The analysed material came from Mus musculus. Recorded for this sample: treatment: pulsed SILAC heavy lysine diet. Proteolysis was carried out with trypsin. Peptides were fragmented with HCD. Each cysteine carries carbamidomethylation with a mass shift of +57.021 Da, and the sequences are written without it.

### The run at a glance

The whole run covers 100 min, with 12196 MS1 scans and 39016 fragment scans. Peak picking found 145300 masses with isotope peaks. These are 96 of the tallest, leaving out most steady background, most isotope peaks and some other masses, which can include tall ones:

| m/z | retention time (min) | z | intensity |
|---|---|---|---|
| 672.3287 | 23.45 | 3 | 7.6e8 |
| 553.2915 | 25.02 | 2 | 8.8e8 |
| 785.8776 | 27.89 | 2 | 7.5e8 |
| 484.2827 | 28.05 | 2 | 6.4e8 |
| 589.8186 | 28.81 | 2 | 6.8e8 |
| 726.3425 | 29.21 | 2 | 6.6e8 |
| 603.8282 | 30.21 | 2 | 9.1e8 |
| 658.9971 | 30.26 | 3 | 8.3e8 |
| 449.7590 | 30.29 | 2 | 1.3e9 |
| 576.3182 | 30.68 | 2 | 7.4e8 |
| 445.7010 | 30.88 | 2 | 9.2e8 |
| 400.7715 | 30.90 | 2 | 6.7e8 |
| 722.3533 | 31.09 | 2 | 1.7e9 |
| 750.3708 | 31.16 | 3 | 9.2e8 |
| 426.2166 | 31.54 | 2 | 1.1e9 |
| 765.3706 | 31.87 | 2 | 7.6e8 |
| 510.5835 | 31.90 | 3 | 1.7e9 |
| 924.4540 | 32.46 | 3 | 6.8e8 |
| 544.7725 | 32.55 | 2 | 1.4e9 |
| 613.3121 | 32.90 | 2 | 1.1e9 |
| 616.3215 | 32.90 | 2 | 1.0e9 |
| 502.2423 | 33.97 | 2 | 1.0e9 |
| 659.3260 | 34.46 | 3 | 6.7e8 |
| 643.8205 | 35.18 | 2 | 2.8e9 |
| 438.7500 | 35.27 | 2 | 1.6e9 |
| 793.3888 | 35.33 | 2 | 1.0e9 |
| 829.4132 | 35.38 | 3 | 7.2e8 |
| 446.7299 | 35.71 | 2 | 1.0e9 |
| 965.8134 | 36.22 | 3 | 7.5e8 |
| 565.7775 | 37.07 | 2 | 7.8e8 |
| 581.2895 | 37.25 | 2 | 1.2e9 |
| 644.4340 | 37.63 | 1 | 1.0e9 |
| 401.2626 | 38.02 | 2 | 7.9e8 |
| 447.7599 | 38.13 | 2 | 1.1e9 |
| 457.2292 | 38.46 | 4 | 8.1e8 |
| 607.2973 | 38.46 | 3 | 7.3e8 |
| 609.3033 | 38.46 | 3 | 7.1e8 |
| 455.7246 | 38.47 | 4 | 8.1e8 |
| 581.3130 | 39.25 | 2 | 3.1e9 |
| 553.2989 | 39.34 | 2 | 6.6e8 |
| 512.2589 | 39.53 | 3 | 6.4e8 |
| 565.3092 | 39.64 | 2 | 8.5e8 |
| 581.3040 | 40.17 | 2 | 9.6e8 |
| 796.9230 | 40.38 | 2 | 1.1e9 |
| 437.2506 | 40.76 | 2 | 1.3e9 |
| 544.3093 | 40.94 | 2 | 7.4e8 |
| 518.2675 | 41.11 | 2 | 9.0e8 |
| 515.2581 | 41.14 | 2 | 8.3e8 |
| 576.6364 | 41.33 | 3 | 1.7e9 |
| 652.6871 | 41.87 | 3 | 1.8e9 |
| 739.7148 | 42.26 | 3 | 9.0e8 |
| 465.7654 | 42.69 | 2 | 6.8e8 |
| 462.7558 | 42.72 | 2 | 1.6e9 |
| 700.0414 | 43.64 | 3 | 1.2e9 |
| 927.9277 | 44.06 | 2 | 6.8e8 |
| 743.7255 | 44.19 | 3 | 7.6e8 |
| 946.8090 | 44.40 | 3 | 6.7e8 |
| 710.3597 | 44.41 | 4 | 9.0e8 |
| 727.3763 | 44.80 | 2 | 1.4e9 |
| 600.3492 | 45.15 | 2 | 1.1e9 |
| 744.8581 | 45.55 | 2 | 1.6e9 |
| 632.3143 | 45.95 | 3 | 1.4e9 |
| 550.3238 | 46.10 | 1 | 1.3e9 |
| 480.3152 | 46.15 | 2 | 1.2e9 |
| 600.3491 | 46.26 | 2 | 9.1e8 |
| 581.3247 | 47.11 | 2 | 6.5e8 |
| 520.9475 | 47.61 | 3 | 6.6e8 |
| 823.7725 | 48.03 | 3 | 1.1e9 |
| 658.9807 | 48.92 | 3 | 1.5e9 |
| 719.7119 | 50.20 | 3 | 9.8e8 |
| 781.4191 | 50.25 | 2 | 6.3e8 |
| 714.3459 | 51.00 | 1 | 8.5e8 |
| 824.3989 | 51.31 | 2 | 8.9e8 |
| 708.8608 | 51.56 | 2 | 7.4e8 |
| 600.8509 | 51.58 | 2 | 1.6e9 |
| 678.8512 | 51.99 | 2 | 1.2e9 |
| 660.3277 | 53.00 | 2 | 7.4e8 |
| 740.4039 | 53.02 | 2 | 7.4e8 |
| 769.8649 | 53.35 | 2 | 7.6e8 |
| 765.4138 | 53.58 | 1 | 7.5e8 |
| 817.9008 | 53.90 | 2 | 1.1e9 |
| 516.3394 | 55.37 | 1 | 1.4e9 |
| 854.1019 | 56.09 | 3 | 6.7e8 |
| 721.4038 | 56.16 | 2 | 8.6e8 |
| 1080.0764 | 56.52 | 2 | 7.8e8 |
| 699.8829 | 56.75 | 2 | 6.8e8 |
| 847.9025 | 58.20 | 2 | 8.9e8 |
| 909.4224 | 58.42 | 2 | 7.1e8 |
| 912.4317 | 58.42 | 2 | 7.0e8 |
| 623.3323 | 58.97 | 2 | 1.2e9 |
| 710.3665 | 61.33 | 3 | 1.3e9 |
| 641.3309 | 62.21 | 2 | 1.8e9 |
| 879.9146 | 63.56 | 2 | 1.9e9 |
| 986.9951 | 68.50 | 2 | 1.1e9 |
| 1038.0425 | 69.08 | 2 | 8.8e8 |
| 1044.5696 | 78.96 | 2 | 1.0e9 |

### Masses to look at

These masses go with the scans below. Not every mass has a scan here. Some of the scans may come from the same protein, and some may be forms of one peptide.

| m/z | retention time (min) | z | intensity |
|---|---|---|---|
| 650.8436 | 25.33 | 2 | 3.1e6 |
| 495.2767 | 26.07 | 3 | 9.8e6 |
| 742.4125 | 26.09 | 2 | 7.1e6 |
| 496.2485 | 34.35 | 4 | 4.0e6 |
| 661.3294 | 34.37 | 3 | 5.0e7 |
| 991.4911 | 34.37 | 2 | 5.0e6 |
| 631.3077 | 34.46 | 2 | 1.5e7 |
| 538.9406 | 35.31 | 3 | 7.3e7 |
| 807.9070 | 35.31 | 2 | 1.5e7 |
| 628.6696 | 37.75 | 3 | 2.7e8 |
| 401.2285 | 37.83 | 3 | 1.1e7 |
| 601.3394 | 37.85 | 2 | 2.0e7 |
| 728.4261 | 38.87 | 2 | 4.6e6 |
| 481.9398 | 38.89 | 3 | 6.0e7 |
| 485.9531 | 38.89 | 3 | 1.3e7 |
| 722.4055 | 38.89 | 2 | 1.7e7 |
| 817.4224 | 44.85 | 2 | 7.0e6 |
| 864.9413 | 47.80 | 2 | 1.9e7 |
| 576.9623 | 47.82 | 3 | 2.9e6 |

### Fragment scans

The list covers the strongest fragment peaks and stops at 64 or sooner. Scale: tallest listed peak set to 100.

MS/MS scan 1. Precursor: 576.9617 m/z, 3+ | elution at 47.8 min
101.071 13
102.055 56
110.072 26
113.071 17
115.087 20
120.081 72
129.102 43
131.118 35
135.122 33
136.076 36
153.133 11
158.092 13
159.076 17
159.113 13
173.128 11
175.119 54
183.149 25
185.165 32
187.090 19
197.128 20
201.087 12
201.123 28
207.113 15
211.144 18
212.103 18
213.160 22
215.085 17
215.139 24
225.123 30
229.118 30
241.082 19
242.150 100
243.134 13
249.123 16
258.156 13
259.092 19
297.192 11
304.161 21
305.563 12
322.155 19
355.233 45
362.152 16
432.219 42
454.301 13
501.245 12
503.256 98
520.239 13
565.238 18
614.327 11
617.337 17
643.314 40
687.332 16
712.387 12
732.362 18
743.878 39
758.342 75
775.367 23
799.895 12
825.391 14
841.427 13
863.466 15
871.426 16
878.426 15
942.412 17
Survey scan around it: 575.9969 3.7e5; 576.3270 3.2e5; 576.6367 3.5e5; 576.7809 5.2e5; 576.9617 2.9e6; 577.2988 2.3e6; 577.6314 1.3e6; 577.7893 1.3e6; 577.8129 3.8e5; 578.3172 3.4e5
Top candidate: IQLVEEELDR(+0.98)AQER
Certainty: 0.90
From: Tropomyosin beta chain (Tpm2, P58774) (or a close relative)
Explained peaks:
  175.119 y_1
  304.161 y_2
  432.219 y_3
  503.256 y_4
  775.367 y_6
  242.150 b_2
  355.233 b_3
  454.301 b_4
  712.387 b_6
  841.427 b_7
  158.092 y_1-NH3
  643.314 y_5-NH3
  758.342 y_6-NH3
  871.426 y_7-NH3
  225.123 b_2-NH3
  101.071 immonium Q
  102.055 immonium E

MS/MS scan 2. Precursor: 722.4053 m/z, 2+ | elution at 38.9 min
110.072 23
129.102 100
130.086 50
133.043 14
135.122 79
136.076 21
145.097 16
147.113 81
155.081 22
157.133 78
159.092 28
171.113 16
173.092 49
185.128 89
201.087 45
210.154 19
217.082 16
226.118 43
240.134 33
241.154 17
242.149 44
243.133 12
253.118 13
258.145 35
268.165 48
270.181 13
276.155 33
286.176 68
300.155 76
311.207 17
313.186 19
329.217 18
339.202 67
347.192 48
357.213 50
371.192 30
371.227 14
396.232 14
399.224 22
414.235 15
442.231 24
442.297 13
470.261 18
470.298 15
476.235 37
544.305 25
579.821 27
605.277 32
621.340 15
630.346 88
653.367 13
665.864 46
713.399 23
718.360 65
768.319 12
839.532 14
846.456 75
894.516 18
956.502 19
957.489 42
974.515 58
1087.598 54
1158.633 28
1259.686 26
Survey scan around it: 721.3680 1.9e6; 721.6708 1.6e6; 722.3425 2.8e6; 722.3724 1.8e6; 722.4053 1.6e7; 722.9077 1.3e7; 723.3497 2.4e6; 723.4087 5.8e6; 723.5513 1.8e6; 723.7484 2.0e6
Top candidate: LATALQKLEEAEK
Certainty: 0.99
From: Tropomyosin beta chain (Tpm2, P58774) (or a close relative)
Explained peaks:
  147.113 y_1
  276.155 y_2
  347.192 y_3
  476.235 y_4
  605.277 y_5
  718.360 y_6
  846.456 y_7
  974.515 y_8
  1087.598 y_9
  544.305 y_9^2+
  1158.633 y_10
  579.821 y_10^2+
  1259.686 y_11
  630.346 y_11^2+
  665.864 y_12^2+
  185.128 b_2
  286.176 b_3
  357.213 b_4
  470.298 b_5
  839.532 b_8
  129.102 y_1-H2O
  130.086 y_1-NH3
  258.145 y_2-H2O
  956.502 y_8-H2O
  957.489 y_8-NH3
  621.340 y_11-H2O^2+
  268.165 b_3-H2O
  339.202 b_4-H2O
  157.133 a_2
  329.217 a_4
  713.399 precursor-H2O^2+
  145.097 internal AT-CO
  155.081 internal AT-H2O
  173.092 internal AT
  201.087 internal EA
  242.149 internal LQ
  243.133 internal LE
  313.186 internal ALQ
  371.227 internal KLE
  414.235 internal TALQ

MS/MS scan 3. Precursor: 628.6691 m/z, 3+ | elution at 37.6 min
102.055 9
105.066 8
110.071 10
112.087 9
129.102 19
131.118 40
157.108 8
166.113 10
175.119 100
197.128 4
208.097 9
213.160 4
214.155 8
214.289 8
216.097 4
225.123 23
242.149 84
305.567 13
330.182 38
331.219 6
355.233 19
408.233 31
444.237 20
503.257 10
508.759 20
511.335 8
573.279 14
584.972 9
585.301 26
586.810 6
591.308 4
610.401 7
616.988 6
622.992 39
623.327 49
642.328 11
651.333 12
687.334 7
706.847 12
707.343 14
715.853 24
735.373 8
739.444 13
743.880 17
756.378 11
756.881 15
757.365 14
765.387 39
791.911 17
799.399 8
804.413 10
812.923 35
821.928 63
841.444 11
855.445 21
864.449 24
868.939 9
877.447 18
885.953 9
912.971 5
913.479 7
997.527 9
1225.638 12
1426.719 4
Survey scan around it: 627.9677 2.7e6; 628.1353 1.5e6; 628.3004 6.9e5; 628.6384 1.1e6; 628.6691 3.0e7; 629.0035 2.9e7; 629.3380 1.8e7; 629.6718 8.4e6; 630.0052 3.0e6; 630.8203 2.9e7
Top candidate: no confident match

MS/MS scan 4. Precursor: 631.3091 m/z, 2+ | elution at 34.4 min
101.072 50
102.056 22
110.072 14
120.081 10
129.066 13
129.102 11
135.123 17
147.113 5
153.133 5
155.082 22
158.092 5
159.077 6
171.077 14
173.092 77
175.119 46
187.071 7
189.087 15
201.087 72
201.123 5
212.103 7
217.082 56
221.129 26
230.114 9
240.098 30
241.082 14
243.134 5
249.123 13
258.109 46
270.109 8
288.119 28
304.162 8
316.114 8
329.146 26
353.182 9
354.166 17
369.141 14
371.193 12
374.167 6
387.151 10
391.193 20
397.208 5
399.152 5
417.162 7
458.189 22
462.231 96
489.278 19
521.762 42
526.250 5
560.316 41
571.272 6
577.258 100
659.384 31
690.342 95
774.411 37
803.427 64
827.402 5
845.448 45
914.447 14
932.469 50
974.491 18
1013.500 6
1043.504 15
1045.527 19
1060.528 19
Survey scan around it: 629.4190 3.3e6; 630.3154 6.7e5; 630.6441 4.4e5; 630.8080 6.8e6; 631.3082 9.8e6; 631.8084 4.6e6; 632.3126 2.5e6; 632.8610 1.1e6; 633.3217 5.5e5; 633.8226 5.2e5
Top candidate: TDAEADVASLNR
Certainty: 0.90
From: Tropomyosin beta chain (Tpm2, P58774) (or a close relative)
Explained peaks:
  175.119 y_1
  489.278 y_4
  560.316 y_5
  659.384 y_6
  774.411 y_7
  845.448 y_8
  974.491 y_9
  1045.527 y_10
  217.082 b_2
  288.119 b_3
  417.162 b_4
  158.092 y_1-NH3
  270.109 b_3-H2O
  399.152 b_4-H2O
  189.087 a_2
  316.114 internal DAE
  387.151 internal DAEA
  102.056 immonium E

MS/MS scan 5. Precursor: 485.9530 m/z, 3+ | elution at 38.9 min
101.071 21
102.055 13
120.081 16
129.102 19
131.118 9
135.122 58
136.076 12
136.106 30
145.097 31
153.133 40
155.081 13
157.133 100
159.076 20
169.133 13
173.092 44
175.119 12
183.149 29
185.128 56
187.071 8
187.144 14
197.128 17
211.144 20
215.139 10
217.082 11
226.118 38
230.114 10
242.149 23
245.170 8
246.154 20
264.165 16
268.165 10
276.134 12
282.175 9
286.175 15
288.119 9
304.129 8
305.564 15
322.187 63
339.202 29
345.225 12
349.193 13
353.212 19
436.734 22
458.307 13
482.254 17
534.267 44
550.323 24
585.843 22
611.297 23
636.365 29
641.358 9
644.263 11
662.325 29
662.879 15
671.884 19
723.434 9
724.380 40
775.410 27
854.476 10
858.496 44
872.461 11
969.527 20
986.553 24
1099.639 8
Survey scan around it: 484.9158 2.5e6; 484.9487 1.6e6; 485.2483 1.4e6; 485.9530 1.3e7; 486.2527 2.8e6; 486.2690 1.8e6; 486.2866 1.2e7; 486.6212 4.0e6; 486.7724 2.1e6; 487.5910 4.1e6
Relative to scan 2, the neutral mass is about 12.04 Da heavier. Recurring here: scan 2's b_2 and b_3. Shifted by that mass, divided by the ion's charge: that scan's y_7 to 858.496, y_8 to 986.553, y_9 to 1099.639, y_9^2+ to 550.323, y_10^2+ to 585.843.
Top candidate: LATALQK(+6.02)LEEAEK(+6.02)
Certainty: 0.99
From: Tropomyosin beta chain (Tpm2, P58774) (or a close relative)
Explained peaks:
  153.133 y_1
  282.175 y_2
  353.212 y_3
  482.254 y_4
  611.297 y_5
  724.380 y_6
  858.496 y_7
  986.553 y_8
  1099.639 y_9
  550.323 y_9^2+
  585.843 y_10^2+
  636.365 y_11^2+
  671.884 y_12^2+
  185.128 b_2
  286.175 b_3
  135.122 y_1-H2O
  136.106 y_1-NH3
  264.165 y_2-H2O
  969.527 y_8-NH3
  662.879 y_12-H2O^2+
  268.165 b_3-H2O
  339.202 b_4-H2O
  157.133 a_2
  145.097 internal AT-CO
  155.081 internal AT-H2O
  173.092 internal AT
  242.149 internal LQ
  101.071 immonium Q
  102.055 immonium E

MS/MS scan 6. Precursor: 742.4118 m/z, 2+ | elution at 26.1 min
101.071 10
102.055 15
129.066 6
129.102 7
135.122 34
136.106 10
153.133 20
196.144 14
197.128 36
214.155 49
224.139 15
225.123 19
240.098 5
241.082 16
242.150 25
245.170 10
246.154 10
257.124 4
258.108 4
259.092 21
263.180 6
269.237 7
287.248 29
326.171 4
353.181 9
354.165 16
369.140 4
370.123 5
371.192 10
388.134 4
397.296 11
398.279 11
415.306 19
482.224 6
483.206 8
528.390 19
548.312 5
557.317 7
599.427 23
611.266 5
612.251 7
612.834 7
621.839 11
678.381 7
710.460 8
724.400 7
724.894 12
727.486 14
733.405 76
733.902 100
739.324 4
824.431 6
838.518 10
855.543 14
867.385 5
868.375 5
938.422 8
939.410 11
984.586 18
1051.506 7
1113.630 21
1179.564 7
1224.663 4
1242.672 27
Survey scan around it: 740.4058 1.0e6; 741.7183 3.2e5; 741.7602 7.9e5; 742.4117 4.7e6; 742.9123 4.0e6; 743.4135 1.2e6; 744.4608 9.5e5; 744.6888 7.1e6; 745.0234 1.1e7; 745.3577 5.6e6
Top candidate: QLEEEQQALQK(+6.02)K(+6.02)
Certainty: 0.99
From: Tropomyosin beta chain (Tpm2, P58774)
Explained peaks:
  153.133 y_1
  287.248 y_2
  415.306 y_3
  528.390 y_4
  599.427 y_5
  727.486 y_6
  855.543 y_7
  984.586 y_8
  1113.630 y_9
  557.317 y_9^2+
  1242.672 y_10
  621.839 y_10^2+
  678.381 y_11^2+
  242.150 b_2
  371.192 b_3
  135.122 y_1-H2O
  136.106 y_1-NH3
  269.237 y_2-H2O
  397.296 y_3-H2O
  398.279 y_3-NH3
  710.460 y_6-NH3
  838.518 y_7-NH3
  548.312 y_9-H2O^2+
  1224.663 y_10-H2O
  612.834 y_10-H2O^2+
  224.139 b_2-H2O
  225.123 b_2-NH3
  353.181 b_3-H2O
  354.165 b_3-NH3
  482.224 b_4-H2O
  483.206 b_4-NH3
  611.266 b_5-H2O
  612.251 b_5-NH3
  739.324 b_6-H2O
  867.385 b_7-H2O
  868.375 b_7-NH3
  938.422 b_8-H2O
  939.410 b_8-NH3
  1051.506 b_9-H2O
  1179.564 b_10-H2O
  101.071 a_1
  214.155 a_2
  733.405 precursor-H2O^2+
  733.902 precursor-NH3^2+
  240.098 internal EQ-H2O
  241.082 internal EE-H2O
  257.124 internal QQ
  258.108 internal EQ
  259.092 internal EE
  263.180 internal QK(+6.02)
  370.123 internal EEE-H2O
  388.134 internal EEE
  102.055 immonium E

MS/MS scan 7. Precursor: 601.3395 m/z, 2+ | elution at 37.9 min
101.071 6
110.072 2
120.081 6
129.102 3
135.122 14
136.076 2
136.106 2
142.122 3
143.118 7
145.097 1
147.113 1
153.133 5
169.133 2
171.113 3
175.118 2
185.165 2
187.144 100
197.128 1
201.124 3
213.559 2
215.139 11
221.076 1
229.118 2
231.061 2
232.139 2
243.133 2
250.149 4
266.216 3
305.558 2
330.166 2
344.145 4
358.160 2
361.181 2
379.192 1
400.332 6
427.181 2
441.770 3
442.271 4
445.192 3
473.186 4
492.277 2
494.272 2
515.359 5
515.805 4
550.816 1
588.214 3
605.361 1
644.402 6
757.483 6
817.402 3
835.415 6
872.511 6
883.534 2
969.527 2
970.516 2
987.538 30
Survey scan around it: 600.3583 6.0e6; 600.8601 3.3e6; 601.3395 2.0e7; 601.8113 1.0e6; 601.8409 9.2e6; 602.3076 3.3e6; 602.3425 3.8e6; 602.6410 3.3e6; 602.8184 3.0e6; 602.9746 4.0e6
Top candidate: TIDDLEDK(+6.02)LK(+6.02)
Certainty: 0.99
From: a variant or close relative of Tropomyosin beta chain (Tpm2, P58774)
Explained peaks:
  153.133 y_1
  266.216 y_2
  400.332 y_3
  515.359 y_4
  644.402 y_5
  757.483 y_6
  872.511 y_7
  987.538 y_8
  494.272 y_8^2+
  550.816 y_9^2+
  215.139 b_2
  330.166 b_3
  445.192 b_4
  135.122 y_1-H2O
  136.106 y_1-NH3
  969.527 y_8-H2O
  970.516 y_8-NH3
  197.128 b_2-H2O
  427.181 b_4-H2O
  187.144 a_2
  201.124 internal ID-CO
  229.118 internal ID
  231.061 internal DD
  243.133 internal LE
  250.149 internal DK(+6.02)
  344.145 internal IDD
  358.160 internal DLE
  361.181 internal EDK(+6.02)-H2O
  379.192 internal EDK(+6.02)
  473.186 internal DDLE
  492.277 internal LEDK(+6.02)

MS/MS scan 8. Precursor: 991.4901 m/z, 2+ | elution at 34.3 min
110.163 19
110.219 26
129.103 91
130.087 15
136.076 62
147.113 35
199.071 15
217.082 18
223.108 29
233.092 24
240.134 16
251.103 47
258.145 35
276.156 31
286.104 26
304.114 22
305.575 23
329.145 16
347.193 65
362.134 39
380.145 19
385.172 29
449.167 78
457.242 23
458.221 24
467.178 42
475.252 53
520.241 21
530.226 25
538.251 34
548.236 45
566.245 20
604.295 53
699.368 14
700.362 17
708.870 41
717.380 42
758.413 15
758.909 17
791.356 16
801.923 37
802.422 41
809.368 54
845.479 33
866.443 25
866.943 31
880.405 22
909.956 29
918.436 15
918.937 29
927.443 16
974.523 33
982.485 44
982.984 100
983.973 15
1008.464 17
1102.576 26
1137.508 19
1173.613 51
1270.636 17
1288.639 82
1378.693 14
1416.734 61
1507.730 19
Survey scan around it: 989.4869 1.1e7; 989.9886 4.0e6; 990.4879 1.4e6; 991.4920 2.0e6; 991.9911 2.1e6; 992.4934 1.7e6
Top candidate: YSESVKDAQEKLEQAEK
Certainty: 0.99
From: Tropomyosin beta chain (Tpm2, P58774)
Explained peaks:
  147.113 y_1
  276.156 y_2
  347.193 y_3
  475.252 y_4
  604.295 y_5
  717.380 y_6
  845.479 y_7
  974.523 y_8
  1102.576 y_9
  1173.613 y_10
  1288.639 y_11
  1416.734 y_12
  708.870 y_12^2+
  758.413 y_13^2+
  801.923 y_14^2+
  866.443 y_15^2+
  909.956 y_16^2+
  251.103 b_2
  380.145 b_3
  467.178 b_4
  566.245 b_5
  809.368 b_7
  880.405 b_8
  1008.464 b_9
  1137.508 b_10
  1378.693 b_12
  1507.730 b_13
  918.436 b_16^2+
  129.103 y_1-H2O
  130.087 y_1-NH3
  258.145 y_2-H2O
  457.242 y_4-H2O
  458.221 y_4-NH3
  699.368 y_6-H2O
  1270.636 y_11-H2O
  233.092 b_2-H2O
  362.134 b_3-H2O
  449.167 b_4-H2O
  548.236 b_5-H2O
  791.356 b_7-H2O
  223.108 a_2
  538.251 a_5
  982.485 precursor-H2O^2+
  982.984 precursor-NH3^2+
  199.071 internal SE-H2O
  217.082 internal SE
  286.104 internal SES-H2O
  304.114 internal SES
  329.145 internal AQE
  136.076 immonium Y
  758.909 y_13^2+ iso1
  802.422 y_14^2+ iso1
  866.943 y_15^2+ iso1
  918.937 b_16^2+ iso1

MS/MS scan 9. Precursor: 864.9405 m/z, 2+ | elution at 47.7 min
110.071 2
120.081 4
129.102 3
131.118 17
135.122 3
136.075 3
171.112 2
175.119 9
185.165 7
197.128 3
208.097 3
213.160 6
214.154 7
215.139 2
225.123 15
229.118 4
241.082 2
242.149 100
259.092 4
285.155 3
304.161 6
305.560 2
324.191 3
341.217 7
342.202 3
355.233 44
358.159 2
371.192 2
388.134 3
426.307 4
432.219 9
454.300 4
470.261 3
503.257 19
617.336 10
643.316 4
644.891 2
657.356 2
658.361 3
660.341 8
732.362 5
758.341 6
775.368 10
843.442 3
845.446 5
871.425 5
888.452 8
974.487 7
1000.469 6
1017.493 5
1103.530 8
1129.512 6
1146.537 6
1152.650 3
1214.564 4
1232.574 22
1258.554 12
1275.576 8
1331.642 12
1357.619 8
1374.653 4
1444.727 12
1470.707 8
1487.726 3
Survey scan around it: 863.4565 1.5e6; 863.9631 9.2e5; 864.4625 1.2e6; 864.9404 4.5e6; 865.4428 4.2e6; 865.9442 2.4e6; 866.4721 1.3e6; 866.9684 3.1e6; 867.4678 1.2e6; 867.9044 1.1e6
Same neutral mass as scan 1, at another charge and at about the same time. Shared peaks include that scan's b_2, b_3, b_4, y_1, y_2, y_3, y_4 and y_6.
Top candidate: IQLVEEELDR(+0.98)AQER
Certainty: 0.90
From: Tropomyosin beta chain (Tpm2, P58774) (or a close relative)
Explained peaks:
  175.119 y_1
  304.161 y_2
  432.219 y_3
  503.257 y_4
  660.341 y_5
  775.368 y_6
  888.452 y_7
  1017.493 y_8
  1146.537 y_9
  1275.576 y_10
  1374.653 y_11
  1487.726 y_12
  242.149 b_2
  355.233 b_3
  454.300 b_4
  643.316 y_5-NH3
  758.341 y_6-NH3
  871.425 y_7-NH3
  1000.469 y_8-NH3
  1129.512 y_9-NH3
  1258.554 y_10-NH3
  1357.619 y_11-NH3
  1470.707 y_12-NH3
  225.123 b_2-NH3
  214.154 a_2
  426.307 a_4
  185.165 internal LV-CO
  213.160 internal LV
  229.118 internal VE
  241.082 internal EE-H2O
  259.092 internal EE
  324.191 internal LVE-H2O
  341.217 internal QLV
  342.202 internal LVE
  358.159 internal VEE
  388.134 internal EEE
  470.261 internal QLVE

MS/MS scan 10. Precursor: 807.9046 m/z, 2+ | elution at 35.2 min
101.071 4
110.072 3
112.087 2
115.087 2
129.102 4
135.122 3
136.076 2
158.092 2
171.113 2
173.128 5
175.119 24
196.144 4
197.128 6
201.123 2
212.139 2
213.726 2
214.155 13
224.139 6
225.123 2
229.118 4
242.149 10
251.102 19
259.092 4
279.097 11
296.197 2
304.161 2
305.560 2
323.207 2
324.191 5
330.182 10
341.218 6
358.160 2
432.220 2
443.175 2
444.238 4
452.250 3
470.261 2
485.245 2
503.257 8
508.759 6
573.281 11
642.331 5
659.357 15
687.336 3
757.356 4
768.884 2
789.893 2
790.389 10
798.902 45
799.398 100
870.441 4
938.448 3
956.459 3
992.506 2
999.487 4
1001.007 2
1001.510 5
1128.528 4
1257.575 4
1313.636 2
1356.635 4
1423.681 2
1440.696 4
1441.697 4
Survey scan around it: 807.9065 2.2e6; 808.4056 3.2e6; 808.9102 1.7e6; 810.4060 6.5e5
Against scan 1, this peptide measures about 114.07 Da lighter. The peaks in common include scan 1's y_1, y_2, y_3 and y_4.
Top candidate: QLVEEELDRAQER
Certainty: 0.99
From: Tropomyosin beta chain (Tpm2, P58774) (or a close relative)
Explained peaks:
  175.119 y_1
  304.161 y_2
  432.220 y_3
  503.257 y_4
  659.357 y_5
  444.238 y_7^2+
  508.759 y_8^2+
  573.281 y_9^2+
  687.336 y_11^2+
  242.149 b_2
  341.218 b_3
  470.261 b_4
  956.459 b_8
  1440.696 b_12
  158.092 y_1-NH3
  485.245 y_4-H2O
  642.331 y_5-NH3
  757.356 y_6-NH3
  870.441 y_7-NH3
  999.487 y_8-NH3
  1128.528 y_9-NH3
  1257.575 y_10-NH3
  1356.635 y_11-NH3
  224.139 b_2-H2O
  225.123 b_2-NH3
  323.207 b_3-H2O
  324.191 b_3-NH3
  452.250 b_4-H2O
  938.448 b_8-H2O
  1423.681 b_12-NH3
  101.071 a_1
  214.155 a_2
  798.902 precursor-H2O^2+
  799.398 precursor-NH3^2+
  201.123 internal VE-CO
  229.118 internal VE
  259.092 internal EE
  358.160 internal VEE
  112.087 immonium R-NH3
  1441.697 b_12 iso1

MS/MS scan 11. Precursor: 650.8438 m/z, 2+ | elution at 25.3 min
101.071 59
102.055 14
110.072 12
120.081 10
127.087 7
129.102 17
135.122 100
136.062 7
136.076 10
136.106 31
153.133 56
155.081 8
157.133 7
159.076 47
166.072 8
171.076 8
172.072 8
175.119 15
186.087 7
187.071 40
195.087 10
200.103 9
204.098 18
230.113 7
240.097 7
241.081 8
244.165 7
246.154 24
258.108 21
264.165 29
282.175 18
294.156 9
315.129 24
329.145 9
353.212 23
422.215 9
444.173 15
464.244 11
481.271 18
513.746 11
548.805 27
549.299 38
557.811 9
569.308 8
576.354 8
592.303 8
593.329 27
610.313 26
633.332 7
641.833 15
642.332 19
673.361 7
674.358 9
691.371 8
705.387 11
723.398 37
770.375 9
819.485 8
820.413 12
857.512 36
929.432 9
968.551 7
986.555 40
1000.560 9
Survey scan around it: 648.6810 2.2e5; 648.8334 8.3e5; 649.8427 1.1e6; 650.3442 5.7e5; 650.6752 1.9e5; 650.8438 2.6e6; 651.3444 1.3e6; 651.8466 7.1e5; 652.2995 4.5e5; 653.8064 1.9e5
Top candidate: DAQEK(+6.02)LEQAEK(+6.02)
Certainty: 0.99
From: Tropomyosin beta chain (Tpm2, P58774)
Explained peaks:
  153.133 y_1
  282.175 y_2
  353.212 y_3
  481.271 y_4
  610.313 y_5
  723.398 y_6
  857.512 y_7
  986.555 y_8
  557.811 y_9^2+
  593.329 y_10^2+
  187.071 b_2
  315.129 b_3
  444.173 b_4
  691.371 b_6
  820.413 b_7
  135.122 y_1-H2O
  136.106 y_1-NH3
  264.165 y_2-H2O
  464.244 y_4-NH3
  592.303 y_5-H2O
  705.387 y_6-H2O
  968.551 y_8-H2O
  548.805 y_9-H2O^2+
  549.299 y_9-NH3^2+
  673.361 b_6-H2O
  159.076 a_2
  641.833 precursor-H2O^2+
  642.332 precursor-NH3^2+
  200.103 internal AQ
  230.113 internal QE-CO
  240.097 internal QE-H2O
  258.108 internal QE
  329.145 internal AQE
  101.071 immonium Q
  102.055 immonium E

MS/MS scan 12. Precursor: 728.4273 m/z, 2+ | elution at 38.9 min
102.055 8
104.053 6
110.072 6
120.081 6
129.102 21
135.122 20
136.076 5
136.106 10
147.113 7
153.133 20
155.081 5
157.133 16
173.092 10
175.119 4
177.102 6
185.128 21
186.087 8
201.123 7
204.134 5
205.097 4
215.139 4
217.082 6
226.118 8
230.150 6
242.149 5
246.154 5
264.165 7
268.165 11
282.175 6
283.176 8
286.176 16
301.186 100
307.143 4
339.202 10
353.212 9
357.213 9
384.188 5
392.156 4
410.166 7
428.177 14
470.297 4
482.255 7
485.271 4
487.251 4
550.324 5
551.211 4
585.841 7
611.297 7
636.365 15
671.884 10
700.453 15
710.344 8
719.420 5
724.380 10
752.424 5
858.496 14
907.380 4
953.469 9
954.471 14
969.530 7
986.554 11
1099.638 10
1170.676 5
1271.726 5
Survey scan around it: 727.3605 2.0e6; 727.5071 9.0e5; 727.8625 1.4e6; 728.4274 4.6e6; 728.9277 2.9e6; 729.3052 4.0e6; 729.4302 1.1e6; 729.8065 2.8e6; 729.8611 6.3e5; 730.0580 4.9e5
Same neutral mass as scan 5, in a different charge state and at about the same time. The peaks in common include scan 5's y_6, y_7, y_8, y_9, y_9^2+, y_10^2+, y_11^2+ and y_12^2+.
Top candidate: LATALQK(+6.02)LEEAEK(+6.02)
Certainty: 0.99
From: Tropomyosin beta chain (Tpm2, P58774) (or a close relative)
Explained peaks:
  153.133 y_1
  282.175 y_2
  353.212 y_3
  482.255 y_4
  611.297 y_5
  724.380 y_6
  858.496 y_7
  986.554 y_8
  1099.638 y_9
  550.324 y_9^2+
  1170.676 y_10
  585.841 y_10^2+
  1271.726 y_11
  636.365 y_11^2+
  671.884 y_12^2+
  185.128 b_2
  286.176 b_3
  357.213 b_4
  470.297 b_5
  135.122 y_1-H2O
  136.106 y_1-NH3
  264.165 y_2-H2O
  969.530 y_8-NH3
  485.271 y_8-NH3^2+
  268.165 b_3-H2O
  339.202 b_4-H2O
  157.133 a_2
  719.420 precursor-H2O^2+
  155.081 internal AT-H2O
  173.092 internal AT
  242.149 internal LQ
  102.055 immonium E

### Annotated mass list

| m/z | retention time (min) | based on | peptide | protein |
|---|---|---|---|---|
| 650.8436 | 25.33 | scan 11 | DAQEK(+6.02)LEQAEK(+6.02) | Tpm2 |
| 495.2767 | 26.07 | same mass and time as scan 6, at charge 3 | QLEEEQQALQK(+6.02)K(+6.02) | Tpm2 |
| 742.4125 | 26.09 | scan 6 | QLEEEQQALQK(+6.02)K(+6.02) | Tpm2 |
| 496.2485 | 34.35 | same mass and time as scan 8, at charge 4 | YSESVKDAQEKLEQAEK | Tpm2 |
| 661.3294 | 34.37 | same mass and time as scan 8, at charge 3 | YSESVKDAQEKLEQAEK | Tpm2 |
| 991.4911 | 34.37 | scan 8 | YSESVKDAQEKLEQAEK | Tpm2 |
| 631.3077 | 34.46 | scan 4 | TDAEADVASLNR | Tpm2 (or a close relative) |
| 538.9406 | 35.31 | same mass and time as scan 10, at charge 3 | QLVEEELDRAQER | Tpm2 (or a close relative) |
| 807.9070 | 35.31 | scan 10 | QLVEEELDRAQER | Tpm2 (or a close relative) |
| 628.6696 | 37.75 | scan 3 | unassigned | - |
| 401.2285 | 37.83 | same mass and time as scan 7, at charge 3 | TIDDLEDK(+6.02)LK(+6.02) | a variant or close relative of Tpm2 |
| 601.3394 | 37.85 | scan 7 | TIDDLEDK(+6.02)LK(+6.02) | a variant or close relative of Tpm2 |
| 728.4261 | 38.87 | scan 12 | LATALQK(+6.02)LEEAEK(+6.02) | Tpm2 (or a close relative) |
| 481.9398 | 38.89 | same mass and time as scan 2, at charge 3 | LATALQKLEEAEK | Tpm2 (or a close relative) |
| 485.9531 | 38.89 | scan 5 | LATALQK(+6.02)LEEAEK(+6.02) | Tpm2 (or a close relative) |
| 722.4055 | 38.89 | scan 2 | LATALQKLEEAEK | Tpm2 (or a close relative) |
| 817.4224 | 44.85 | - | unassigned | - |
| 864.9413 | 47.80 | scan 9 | IQLVEEELDR(+0.98)AQER | Tpm2 (or a close relative) |
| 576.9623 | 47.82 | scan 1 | IQLVEEELDR(+0.98)AQER | Tpm2 (or a close relative) |

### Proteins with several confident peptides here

- Scans 1, 2, 4, 5, 6, 7, 8, 9, 10, 11 and 12: 8 peptides of Tropomyosin beta chain (Tpm2, P58774) or of its close relatives.